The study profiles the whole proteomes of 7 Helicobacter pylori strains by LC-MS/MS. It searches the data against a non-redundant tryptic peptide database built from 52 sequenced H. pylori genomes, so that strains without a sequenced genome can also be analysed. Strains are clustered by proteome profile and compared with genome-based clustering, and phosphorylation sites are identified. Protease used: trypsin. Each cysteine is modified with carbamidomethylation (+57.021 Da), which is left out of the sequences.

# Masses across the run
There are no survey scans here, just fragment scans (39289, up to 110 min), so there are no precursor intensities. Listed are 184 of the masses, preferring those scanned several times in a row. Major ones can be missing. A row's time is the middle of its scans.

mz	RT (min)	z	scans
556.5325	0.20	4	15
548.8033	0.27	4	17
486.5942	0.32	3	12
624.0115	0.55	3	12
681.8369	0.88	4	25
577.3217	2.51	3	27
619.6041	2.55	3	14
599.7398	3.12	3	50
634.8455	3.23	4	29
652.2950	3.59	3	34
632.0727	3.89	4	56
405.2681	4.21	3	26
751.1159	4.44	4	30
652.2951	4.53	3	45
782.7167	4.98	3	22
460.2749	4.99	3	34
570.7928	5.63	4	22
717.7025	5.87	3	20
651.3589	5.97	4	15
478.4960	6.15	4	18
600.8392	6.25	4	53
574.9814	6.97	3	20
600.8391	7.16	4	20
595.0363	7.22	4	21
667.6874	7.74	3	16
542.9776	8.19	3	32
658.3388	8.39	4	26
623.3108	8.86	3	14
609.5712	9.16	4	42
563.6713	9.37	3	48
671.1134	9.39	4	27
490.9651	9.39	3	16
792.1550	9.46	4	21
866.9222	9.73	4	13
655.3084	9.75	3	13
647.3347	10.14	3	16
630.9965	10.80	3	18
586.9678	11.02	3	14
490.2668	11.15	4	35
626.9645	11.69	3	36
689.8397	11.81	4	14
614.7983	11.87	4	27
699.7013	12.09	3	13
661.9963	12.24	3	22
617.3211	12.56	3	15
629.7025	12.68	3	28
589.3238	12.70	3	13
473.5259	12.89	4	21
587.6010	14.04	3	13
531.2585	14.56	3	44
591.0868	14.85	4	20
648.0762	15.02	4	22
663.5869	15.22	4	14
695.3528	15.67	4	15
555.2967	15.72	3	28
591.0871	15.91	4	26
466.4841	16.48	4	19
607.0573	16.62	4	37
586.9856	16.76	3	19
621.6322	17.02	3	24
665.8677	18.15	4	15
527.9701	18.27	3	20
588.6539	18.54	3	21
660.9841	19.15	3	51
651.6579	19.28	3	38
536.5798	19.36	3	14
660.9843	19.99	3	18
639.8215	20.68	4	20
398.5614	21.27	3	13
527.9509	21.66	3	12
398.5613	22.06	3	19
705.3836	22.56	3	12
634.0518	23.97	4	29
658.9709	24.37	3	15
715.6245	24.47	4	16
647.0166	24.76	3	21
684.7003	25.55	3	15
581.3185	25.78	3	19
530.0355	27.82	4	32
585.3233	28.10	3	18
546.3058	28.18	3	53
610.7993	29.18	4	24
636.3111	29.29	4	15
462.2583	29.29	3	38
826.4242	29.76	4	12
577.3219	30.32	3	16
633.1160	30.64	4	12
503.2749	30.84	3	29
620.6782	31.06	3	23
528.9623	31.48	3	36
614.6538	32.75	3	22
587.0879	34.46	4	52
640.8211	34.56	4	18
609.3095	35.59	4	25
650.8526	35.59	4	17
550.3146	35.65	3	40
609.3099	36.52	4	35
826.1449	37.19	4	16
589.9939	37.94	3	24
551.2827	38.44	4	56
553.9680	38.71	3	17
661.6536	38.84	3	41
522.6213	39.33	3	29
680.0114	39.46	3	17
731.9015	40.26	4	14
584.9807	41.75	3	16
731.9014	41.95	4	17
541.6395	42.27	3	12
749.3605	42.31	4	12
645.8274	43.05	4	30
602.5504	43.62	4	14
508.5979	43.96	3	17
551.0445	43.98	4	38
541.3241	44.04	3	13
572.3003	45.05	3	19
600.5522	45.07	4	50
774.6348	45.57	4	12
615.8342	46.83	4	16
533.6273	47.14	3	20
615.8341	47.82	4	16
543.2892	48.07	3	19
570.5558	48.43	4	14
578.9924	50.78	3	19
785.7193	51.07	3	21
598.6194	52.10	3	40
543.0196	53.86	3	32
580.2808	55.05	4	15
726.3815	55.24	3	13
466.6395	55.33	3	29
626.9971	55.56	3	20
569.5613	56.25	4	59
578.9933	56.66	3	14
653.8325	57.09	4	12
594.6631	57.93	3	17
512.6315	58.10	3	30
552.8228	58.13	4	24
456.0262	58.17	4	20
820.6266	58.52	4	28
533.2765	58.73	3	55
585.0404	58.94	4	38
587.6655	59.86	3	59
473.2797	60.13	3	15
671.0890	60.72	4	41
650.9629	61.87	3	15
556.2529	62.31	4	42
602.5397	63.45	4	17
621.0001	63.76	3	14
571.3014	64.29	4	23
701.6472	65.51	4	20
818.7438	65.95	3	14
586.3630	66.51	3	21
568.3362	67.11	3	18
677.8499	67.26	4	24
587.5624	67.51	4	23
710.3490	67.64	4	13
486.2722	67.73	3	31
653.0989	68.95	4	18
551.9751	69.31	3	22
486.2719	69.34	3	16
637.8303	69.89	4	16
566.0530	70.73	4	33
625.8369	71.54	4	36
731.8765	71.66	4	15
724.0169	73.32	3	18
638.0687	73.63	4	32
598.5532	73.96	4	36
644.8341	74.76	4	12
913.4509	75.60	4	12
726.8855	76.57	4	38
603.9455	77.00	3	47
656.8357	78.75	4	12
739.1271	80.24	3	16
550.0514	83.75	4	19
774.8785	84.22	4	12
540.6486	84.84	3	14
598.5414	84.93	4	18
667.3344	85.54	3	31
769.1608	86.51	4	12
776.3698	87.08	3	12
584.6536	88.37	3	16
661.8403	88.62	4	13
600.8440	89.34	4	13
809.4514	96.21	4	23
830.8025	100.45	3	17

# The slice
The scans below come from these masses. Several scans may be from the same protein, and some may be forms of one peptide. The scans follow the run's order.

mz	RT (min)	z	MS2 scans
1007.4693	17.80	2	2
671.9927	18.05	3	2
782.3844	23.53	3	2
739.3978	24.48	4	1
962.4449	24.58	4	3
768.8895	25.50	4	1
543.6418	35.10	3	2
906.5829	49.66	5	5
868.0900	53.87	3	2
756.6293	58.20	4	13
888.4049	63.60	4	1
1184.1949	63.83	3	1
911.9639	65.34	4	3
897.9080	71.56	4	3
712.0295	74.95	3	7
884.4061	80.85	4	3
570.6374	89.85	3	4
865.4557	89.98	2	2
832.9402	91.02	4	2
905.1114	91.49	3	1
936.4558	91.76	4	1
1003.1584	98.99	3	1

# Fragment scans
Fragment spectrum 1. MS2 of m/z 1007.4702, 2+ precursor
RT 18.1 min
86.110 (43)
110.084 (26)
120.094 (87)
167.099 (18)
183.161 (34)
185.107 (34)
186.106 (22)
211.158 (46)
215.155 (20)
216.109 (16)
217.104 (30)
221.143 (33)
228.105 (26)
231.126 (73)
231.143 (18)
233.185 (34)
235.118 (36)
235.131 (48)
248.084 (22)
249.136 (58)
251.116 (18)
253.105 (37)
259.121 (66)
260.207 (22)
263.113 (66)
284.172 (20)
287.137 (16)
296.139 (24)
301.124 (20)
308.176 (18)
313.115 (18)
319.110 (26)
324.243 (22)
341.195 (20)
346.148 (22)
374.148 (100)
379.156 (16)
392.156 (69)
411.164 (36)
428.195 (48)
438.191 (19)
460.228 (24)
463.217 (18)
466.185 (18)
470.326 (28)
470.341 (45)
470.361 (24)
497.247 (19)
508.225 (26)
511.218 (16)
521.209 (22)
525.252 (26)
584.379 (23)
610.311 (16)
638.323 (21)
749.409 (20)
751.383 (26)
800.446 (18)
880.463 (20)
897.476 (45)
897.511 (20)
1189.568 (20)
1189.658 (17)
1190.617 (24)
Candidate peptides:
- EFDFLSCAFPSENPLLK | 0.90
Labelled peaks:
260.207: y2
374.148: b3-H2O
392.156: b3
470.341: y4
521.209: b4-H2O
584.379: y5
638.323: y11 2+
800.446: y7
880.463: y8-NH3
897.511: y8

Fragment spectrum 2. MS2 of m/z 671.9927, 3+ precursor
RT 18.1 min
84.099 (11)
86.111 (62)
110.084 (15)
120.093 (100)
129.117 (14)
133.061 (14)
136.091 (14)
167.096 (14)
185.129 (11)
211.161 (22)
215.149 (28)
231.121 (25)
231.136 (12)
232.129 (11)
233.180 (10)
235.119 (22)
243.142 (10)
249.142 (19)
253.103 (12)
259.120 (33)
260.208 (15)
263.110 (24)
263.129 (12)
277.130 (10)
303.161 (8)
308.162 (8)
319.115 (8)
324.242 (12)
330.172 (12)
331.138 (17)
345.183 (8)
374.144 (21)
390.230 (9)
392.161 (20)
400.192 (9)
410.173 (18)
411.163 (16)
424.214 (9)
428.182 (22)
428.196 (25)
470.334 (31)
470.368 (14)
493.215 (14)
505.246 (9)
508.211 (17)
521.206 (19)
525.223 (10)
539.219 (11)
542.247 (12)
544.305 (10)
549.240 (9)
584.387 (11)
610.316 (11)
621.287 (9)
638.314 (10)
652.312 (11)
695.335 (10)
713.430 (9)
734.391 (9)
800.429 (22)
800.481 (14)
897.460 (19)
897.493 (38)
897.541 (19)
The same neutral mass as scan 1, at another charge and at about the same time. Shared peaks include that scan's b3, y2, y4, y5, y7, y8 and y11 2+.
Candidate peptides:
- EFDFLSCAFPSENPLLK | 0.99
Labelled peaks:
259.120: b2-H2O
260.208: y2
277.130: b2
374.144: b3-H2O
392.161: b3
470.334: y4
521.206: b4-H2O
539.219: b4
584.387: y5
638.314: y11 2+
652.312: b5
713.430: y6
800.429: y7
897.493: y8

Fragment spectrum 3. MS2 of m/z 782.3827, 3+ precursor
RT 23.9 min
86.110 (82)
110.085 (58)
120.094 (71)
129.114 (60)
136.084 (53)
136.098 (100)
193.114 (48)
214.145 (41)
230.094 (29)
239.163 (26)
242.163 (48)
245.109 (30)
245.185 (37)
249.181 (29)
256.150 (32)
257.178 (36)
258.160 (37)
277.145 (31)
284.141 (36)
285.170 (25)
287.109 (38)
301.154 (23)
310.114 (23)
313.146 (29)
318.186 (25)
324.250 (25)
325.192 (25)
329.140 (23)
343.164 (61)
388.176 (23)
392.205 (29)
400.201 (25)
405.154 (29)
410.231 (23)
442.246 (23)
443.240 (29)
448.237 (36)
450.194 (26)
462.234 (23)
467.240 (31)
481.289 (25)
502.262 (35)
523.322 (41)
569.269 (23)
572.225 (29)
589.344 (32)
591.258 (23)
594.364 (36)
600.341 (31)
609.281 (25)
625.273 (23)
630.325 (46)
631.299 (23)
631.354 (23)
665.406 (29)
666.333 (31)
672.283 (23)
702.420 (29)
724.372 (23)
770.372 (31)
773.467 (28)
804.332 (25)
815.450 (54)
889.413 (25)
Candidate peptides: not identified

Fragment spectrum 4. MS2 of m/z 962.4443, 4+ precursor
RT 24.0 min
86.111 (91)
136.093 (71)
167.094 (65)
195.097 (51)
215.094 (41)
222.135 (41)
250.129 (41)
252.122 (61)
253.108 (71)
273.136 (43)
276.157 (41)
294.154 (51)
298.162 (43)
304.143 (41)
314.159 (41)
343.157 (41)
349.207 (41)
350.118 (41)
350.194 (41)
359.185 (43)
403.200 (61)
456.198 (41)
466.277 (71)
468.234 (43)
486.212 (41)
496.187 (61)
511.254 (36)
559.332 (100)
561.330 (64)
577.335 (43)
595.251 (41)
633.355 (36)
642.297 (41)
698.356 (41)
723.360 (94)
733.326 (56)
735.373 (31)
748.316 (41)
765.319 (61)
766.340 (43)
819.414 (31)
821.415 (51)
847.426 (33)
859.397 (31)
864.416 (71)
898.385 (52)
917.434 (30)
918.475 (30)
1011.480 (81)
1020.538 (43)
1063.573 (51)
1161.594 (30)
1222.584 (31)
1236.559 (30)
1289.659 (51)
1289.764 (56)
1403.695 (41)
Candidate peptides:
- IGVHDNEVFQTLYYEAMM[Oxidation]TGQNPENLIEQYRK | 0.50
- IGVHDNEVFQTLYYEAM[Oxidation]MTGQNPENLIEQYRK | 0.40
Too few site-determining ions to place the modification firmly.
Labelled peaks, taking the likeliest candidate:
294.154: internal GVH
343.157: internal NEV
350.118: internal AMM[Oxidation]
466.277: y3
511.254: y12 3+
723.360: y5
748.316: b7-NH3
765.319: b7
819.414: y6-NH3
847.426: b8-NH3
864.416: b8
1011.480: b9
1063.573: y8
1222.584: b21 2+
1289.659: y10
1403.695: y11

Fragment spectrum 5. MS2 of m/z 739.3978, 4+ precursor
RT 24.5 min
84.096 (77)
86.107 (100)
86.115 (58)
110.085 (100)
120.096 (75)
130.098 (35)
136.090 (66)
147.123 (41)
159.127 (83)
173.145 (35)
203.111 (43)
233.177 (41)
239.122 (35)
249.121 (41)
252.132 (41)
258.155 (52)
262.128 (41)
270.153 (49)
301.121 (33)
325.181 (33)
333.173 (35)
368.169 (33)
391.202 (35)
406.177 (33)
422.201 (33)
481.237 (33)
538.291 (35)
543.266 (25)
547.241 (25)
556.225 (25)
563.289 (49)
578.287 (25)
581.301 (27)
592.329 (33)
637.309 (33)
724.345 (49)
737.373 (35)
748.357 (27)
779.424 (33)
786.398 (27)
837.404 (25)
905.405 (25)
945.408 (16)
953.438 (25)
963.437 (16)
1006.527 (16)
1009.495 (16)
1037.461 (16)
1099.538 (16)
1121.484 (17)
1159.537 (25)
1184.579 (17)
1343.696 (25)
Candidate peptides: unidentified

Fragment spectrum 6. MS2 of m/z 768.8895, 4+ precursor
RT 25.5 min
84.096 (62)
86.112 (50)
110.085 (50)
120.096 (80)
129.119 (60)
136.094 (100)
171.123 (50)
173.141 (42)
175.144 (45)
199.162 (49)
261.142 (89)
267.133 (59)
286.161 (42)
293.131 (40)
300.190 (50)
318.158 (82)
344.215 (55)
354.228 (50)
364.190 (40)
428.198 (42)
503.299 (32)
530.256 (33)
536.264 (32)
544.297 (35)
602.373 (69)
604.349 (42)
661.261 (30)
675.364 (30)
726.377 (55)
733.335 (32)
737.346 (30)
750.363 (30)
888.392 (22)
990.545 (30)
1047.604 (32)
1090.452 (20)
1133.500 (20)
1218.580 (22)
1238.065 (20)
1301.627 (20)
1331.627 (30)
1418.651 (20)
Candidate peptides: no confident match

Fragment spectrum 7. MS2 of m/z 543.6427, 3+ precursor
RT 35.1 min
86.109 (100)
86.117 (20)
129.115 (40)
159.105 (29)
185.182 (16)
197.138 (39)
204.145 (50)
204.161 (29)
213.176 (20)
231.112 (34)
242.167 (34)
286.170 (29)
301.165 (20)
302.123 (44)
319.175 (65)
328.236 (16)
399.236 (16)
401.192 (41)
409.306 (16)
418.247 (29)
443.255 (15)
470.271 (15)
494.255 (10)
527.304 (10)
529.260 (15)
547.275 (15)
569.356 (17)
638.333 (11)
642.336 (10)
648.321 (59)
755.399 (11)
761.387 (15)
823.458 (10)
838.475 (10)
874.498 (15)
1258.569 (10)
Candidate peptides: unknown

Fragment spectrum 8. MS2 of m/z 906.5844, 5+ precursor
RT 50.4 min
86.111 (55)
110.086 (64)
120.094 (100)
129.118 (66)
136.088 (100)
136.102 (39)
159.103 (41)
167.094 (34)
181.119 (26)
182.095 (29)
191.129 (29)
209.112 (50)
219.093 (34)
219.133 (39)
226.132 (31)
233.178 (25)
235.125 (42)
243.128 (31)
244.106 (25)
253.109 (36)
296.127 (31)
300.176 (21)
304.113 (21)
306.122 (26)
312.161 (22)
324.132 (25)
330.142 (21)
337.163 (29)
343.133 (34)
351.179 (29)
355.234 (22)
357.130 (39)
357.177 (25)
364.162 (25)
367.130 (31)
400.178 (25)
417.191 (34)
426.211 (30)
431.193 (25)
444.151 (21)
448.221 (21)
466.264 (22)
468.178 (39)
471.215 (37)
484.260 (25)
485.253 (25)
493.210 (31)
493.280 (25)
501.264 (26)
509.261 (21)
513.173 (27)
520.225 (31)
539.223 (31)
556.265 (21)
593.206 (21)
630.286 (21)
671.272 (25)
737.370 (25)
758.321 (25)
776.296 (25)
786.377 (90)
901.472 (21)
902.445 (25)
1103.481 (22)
Candidate peptides: no reliable match

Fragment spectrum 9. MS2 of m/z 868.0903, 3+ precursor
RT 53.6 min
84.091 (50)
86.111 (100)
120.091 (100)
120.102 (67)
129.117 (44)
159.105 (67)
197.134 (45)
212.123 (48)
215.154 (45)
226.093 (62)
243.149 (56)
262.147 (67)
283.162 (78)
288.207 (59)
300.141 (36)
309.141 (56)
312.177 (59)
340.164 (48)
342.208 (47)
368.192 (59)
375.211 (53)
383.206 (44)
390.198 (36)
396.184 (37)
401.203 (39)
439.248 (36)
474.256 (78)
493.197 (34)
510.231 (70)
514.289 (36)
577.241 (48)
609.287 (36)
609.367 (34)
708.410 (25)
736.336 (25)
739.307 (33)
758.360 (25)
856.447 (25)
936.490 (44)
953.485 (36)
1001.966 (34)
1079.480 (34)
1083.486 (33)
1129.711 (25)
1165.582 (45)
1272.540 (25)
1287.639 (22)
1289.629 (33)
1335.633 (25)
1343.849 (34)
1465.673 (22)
Candidate peptides: not identified

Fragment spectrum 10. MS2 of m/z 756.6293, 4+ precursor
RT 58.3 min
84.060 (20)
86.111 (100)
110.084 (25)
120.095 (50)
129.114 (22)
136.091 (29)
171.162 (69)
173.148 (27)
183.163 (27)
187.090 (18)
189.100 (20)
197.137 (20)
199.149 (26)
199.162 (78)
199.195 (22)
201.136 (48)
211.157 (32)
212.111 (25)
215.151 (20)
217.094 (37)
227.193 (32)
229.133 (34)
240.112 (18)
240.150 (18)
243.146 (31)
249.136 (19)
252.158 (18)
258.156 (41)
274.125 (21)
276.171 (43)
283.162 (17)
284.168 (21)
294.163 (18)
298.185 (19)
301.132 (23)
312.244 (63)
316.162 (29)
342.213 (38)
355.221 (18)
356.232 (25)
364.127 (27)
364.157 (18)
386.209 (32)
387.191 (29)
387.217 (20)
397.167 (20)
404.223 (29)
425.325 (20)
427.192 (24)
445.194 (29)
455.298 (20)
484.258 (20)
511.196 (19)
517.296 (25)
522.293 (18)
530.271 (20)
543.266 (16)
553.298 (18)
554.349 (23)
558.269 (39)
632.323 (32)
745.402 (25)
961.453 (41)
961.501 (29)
Candidate peptides: no peptide assigned

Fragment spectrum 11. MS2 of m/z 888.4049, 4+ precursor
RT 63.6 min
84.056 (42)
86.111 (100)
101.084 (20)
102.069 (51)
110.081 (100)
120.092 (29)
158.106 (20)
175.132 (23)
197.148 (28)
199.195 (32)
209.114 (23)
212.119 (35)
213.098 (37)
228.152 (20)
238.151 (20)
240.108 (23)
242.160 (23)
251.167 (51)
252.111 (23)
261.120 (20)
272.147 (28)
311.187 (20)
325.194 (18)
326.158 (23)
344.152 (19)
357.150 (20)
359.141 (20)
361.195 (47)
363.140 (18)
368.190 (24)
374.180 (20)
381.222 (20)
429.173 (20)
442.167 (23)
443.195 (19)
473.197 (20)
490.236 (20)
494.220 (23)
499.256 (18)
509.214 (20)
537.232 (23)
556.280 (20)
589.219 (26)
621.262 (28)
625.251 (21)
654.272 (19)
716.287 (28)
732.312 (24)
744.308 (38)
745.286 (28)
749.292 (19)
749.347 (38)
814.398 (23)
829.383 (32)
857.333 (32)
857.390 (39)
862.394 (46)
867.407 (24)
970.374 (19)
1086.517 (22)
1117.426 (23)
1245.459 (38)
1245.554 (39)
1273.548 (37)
Candidate peptides:
- DNETFHLMEQLATQGAEANISM[Oxidation]QLIQMEGER | 0.80
- DNETFHLM[Oxidation]EQLATQGAEANISMQLIQMEGER | 0.05
Too few site-determining ions to place the modification firmly.
Labelled peaks, taking the likeliest candidate:
344.152: y3-NH3
361.195: y3
363.140: internal SM[Oxidation]Q
374.180: internal LME
442.167: b4-H2O
473.197: y4-NH3
490.236: y4
589.219: b5-H2O
621.262: y5
732.312: y6-NH3
744.308: b6
749.347: y6
857.390: b7
862.394: y7
970.374: b8-H2O
1086.517: y9-NH3
1117.426: b9
1245.554: b10
1273.548: y23-NH3 2+

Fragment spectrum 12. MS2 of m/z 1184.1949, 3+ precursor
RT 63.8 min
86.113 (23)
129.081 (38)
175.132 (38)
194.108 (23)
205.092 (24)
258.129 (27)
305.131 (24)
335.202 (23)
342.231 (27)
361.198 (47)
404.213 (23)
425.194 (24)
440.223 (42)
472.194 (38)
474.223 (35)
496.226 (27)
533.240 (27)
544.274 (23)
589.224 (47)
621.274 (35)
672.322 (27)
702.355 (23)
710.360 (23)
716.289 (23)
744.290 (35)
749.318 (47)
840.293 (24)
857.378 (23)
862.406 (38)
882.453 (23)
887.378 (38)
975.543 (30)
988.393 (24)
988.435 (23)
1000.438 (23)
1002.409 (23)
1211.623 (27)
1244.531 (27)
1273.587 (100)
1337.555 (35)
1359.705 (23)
Candidate peptides:
- DNETFHLMEQLATQGAEANISM[Oxidation]QLIQMEGER | 0.55
- DNETFHLM[Oxidation]EQLATQGAEANISMQLIQMEGER | 0.05
- something unlisted | 0.40
Too few site-determining ions to place the modification firmly.
Labelled peaks, taking the likeliest candidate:
589.224: b5-H2O
621.274: y5
716.289: a6
744.290: b6
749.318: y6
857.378: b7
862.406: y7
988.435: b8
1273.587: y23-NH3 2+

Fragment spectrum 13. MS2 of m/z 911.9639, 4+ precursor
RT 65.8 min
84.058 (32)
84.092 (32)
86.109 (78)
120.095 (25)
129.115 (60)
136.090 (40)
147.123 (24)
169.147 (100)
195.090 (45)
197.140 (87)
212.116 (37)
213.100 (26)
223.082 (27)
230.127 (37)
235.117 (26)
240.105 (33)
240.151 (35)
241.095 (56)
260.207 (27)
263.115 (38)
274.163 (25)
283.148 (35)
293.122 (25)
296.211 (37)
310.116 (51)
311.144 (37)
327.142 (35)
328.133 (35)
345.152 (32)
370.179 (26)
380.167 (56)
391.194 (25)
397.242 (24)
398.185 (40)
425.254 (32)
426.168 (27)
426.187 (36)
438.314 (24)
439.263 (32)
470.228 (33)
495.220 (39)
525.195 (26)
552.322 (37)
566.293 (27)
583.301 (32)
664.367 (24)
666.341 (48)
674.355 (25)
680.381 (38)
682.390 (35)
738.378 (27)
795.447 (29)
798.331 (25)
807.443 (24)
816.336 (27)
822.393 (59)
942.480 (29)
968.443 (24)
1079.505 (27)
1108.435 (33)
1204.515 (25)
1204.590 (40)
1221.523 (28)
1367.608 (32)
Candidate peptides:
- GCFEPIDRNFITESYQALKPIEEIQNKYNK | 0.60
- something unlisted | 0.40
Labelled peaks:
129.115: imm(R)
552.322: y4
583.301: y9 2+
666.341: y5

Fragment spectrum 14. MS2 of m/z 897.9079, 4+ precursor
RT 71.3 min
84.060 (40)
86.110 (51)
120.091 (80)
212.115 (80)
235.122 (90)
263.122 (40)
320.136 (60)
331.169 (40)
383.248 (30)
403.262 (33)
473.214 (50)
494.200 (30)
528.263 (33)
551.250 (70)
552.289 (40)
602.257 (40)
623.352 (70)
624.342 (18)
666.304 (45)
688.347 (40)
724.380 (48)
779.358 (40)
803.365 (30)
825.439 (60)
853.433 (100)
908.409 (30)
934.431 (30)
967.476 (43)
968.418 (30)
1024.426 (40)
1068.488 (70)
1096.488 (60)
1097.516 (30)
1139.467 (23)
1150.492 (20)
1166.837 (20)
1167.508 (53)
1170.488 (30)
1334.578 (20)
Candidate peptides:
- RVFYTGENEAPNFNLFDYAIGFDELDFNDR | 0.90
Labelled peaks:
473.214: internal PNFN
551.250: y4
666.304: y5
724.380: b6
779.358: y6
853.433: b7
908.409: y7
967.476: b8
1096.488: b9
1097.516: y18-NH3 2+
1150.492: b10-NH3
1167.508: b10
1170.488: y9

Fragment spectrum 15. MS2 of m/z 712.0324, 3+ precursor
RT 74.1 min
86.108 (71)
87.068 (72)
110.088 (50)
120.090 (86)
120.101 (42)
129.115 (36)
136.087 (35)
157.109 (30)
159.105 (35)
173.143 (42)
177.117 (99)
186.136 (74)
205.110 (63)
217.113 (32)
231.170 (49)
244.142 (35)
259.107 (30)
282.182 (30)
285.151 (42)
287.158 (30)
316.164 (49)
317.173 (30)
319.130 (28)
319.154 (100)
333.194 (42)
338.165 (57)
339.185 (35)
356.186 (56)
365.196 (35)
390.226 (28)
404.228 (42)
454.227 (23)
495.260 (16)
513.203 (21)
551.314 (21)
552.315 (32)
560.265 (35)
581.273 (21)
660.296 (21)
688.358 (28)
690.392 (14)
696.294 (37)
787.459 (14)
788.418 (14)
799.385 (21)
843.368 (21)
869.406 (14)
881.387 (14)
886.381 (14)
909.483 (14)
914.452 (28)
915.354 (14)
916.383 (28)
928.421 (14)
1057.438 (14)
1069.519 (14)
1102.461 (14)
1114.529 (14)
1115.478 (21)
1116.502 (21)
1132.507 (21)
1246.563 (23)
Candidate peptides: no confident match

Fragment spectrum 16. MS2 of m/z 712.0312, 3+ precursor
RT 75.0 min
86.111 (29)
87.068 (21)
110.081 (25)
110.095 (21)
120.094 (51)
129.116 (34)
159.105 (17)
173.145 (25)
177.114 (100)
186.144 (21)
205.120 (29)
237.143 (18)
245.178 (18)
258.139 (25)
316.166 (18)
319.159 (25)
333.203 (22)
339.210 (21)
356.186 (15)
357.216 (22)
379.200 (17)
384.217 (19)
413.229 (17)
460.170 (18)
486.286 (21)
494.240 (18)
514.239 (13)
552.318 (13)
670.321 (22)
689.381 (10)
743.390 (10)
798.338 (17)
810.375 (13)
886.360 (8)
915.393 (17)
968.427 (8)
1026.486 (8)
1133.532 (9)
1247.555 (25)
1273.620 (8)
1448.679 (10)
Candidate peptides: unassigned

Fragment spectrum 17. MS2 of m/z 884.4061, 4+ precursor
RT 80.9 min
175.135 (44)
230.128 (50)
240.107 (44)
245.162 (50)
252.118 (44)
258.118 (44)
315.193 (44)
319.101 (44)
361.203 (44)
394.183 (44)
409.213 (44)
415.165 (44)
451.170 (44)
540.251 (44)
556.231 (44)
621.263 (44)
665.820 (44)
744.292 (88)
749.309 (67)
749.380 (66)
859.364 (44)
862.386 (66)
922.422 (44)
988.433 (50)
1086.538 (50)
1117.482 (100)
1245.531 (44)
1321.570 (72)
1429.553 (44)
Candidate peptides:
- DNETFHLMEQLATQGAEANISMQLIQMEGER | 0.60
- something unlisted | 0.40
Labelled peaks:
621.263: y5
744.292: b6
749.309: y6
862.386: y7
988.433: b8
1086.538: y9-NH3
1117.482: b9
1245.531: b10

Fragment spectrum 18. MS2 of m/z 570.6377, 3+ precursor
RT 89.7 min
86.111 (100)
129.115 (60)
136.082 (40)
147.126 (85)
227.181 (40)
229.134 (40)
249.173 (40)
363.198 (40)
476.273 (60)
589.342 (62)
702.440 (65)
Candidate peptides:
- QMVSRYENILIDTK | 0.90
- MTAQLDNAYILLTDK | 0.05
More than one peptide fits the precursor and some of the fragments.
Labelled peaks, taking the likeliest candidate:
129.115: imm(R)
363.198: y3
476.273: y4
589.342: y5
702.440: y6

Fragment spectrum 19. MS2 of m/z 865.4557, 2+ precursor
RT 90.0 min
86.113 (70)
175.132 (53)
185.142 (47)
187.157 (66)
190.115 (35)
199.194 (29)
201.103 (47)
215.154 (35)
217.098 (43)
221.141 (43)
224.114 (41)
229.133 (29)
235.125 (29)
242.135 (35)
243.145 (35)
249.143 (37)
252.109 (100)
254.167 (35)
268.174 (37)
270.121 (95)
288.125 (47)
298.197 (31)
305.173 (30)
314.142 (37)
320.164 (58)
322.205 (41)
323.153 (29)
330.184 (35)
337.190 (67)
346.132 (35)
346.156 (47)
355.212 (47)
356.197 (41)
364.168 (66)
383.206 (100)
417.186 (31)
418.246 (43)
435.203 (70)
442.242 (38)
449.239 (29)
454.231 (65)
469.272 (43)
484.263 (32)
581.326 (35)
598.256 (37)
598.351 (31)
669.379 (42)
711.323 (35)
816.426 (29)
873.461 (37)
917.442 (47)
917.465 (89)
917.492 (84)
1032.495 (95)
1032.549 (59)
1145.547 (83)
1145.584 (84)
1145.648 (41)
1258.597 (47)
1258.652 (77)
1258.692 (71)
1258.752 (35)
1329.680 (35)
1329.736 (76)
Candidate peptides:
- EGTLALIDTFAYLFR | 0.99
Labelled peaks:
270.121: b3-H2O
288.125: b3
305.173: y2-NH3
320.164: internal TFA
383.206: b4-H2O
418.246: y3-NH3
454.231: b5-H2O
581.326: y4-NH3
598.351: y4
669.379: y5
816.426: y6
917.492: y7
1032.495: y8
1145.584: y9
1258.692: y10
1329.736: y11

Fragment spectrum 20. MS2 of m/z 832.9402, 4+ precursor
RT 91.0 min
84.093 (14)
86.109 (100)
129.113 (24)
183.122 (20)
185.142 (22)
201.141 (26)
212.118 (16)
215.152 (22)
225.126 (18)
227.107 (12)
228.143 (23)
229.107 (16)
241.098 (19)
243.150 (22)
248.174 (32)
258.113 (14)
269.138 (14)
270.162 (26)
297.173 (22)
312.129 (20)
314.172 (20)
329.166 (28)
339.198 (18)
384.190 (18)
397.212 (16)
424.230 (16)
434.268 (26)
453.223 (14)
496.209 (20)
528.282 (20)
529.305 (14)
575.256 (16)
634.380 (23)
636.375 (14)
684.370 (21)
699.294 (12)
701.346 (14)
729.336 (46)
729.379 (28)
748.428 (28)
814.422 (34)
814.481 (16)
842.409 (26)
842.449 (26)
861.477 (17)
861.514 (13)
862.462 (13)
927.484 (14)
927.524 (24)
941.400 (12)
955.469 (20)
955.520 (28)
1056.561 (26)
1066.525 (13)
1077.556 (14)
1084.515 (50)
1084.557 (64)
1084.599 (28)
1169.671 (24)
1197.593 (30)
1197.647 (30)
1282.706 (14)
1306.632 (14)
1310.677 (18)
Candidate peptides:
- ERLESNLLELLQEALASLNDSELNSLSVTK | 0.90
Labelled peaks:
129.113: imm(R)
314.172: internal EAL
434.268: y4
528.282: b4
634.380: y6
701.346: y13-H2O 2+
729.336: b6
748.428: y7
842.449: b7
861.514: y8
927.524: a8
955.520: b8
1056.561: a9
1066.525: y20 2+
1077.556: y10
1084.557: b9
1197.647: b10
1282.706: b23-NH3 2+
1306.632: y12

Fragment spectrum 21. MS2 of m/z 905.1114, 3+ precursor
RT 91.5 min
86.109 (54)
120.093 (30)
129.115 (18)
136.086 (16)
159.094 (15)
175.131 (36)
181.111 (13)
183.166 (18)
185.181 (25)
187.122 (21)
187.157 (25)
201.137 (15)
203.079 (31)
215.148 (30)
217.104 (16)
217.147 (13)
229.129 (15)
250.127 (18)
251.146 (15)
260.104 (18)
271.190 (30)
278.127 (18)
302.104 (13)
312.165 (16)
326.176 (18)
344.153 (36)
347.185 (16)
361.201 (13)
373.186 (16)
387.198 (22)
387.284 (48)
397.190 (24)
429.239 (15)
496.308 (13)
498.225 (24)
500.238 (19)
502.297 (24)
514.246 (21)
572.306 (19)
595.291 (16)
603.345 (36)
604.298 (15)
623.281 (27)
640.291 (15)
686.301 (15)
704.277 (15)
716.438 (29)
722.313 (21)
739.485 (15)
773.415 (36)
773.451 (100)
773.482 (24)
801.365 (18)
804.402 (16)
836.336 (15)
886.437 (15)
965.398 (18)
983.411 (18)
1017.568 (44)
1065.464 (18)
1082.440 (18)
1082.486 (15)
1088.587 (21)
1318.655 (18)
Candidate peptides:
- SDGTPTYNFVVTIDDALMGITDVIR | 0.99
Labelled peaks:
129.115: imm(R)
373.186: internal ALMG
387.284: y3
429.239: internal VTID
502.297: y4
603.345: y5
623.281: internal PTYNF
704.277: b7-H2O
716.438: y6
722.313: b7
773.451: y7
836.336: b8
965.398: b9-H2O
983.411: b9
1017.568: y9
1065.464: b10-NH3
1082.486: b10
1088.587: y10
1318.655: y12

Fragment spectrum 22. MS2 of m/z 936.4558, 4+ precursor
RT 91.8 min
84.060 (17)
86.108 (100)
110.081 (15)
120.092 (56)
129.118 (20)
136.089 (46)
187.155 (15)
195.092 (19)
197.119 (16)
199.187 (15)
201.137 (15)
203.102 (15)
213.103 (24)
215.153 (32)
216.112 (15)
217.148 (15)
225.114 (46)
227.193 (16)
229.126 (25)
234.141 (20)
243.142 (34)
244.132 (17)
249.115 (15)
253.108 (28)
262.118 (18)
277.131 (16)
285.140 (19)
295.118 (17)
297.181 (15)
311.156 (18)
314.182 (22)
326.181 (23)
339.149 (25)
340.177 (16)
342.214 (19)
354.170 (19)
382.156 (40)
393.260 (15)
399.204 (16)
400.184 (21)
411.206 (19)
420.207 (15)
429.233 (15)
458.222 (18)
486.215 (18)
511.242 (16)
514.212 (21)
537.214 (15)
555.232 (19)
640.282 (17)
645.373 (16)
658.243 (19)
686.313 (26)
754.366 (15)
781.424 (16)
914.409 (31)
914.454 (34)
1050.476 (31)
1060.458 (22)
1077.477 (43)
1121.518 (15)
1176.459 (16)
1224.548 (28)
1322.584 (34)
Candidate peptides: none found

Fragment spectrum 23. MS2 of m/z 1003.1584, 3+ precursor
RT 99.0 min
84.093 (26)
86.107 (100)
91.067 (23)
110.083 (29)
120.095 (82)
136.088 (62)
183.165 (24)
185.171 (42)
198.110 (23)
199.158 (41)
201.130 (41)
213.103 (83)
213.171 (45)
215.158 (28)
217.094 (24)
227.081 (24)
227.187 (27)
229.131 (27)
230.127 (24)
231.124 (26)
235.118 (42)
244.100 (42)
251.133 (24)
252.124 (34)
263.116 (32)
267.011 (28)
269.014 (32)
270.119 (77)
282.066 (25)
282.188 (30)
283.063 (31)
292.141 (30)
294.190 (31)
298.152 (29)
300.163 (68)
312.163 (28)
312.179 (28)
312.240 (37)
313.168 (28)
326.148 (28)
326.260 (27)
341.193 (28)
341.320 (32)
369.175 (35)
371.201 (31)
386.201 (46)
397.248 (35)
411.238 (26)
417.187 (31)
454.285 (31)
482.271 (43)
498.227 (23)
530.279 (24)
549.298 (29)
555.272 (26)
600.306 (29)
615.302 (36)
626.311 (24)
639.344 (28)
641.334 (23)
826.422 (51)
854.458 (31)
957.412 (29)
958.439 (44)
Candidate peptides: no reliable match

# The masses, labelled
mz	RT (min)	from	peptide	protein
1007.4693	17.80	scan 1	EFDFLSCAFPSENPLLK	polA
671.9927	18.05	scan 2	EFDFLSCAFPSENPLLK	polA
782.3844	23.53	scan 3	unknown	-
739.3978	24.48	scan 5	unknown	-
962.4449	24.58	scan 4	IGVHDNEVFQTLYYEAMM[Oxidation]TGQNPENLIEQYRK (site uncertain)	tig
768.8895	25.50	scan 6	unknown	-
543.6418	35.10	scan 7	unknown	-
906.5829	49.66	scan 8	unknown	-
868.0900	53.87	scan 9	unknown	-
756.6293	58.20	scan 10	unknown	-
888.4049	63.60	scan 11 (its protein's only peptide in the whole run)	DNETFHLMEQLATQGAEANISM[Oxidation]QLIQMEGER (site uncertain)	lepB (rests on one peptide)
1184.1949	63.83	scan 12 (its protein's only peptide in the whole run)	DNETFHLMEQLATQGAEANISM[Oxidation]QLIQMEGER (uncertain)	lepB, if the peptide is right (rests on one peptide)
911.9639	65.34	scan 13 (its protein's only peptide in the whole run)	GCFEPIDRNFITESYQALKPIEEIQNKYNK (uncertain)	Restriction endonuclease (A0A2A6UR99), if the peptide is right (rests on one peptide)
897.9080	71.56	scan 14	RVFYTGENEAPNFNLFDYAIGFDELDFNDR	a variant or close relative of fucTa
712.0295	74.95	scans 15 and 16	unknown	-
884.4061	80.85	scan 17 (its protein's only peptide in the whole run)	DNETFHLMEQLATQGAEANISMQLIQMEGER (uncertain)	lepB, if the peptide is right (rests on one peptide)
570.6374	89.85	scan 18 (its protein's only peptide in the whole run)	QMVSRYENILIDTK	Chromosome partitioning protein ParA (A0AB73RE10) (rests on one peptide)
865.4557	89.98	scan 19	EGTLALIDTFAYLFR	polA
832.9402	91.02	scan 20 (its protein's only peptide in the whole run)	ERLESNLLELLQEALASLNDSELNSLSVTK	rbfA (rests on one peptide)
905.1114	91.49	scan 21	SDGTPTYNFVVTIDDALMGITDVIR	gltX1
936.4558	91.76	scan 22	unknown	-
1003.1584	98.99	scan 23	unknown	-

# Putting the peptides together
- Scans 1, 2 and 19: 2 peptides of DNA polymerase I (polA, P56105). These scans cover residues 8-22 and 257-273 of its 891 residues.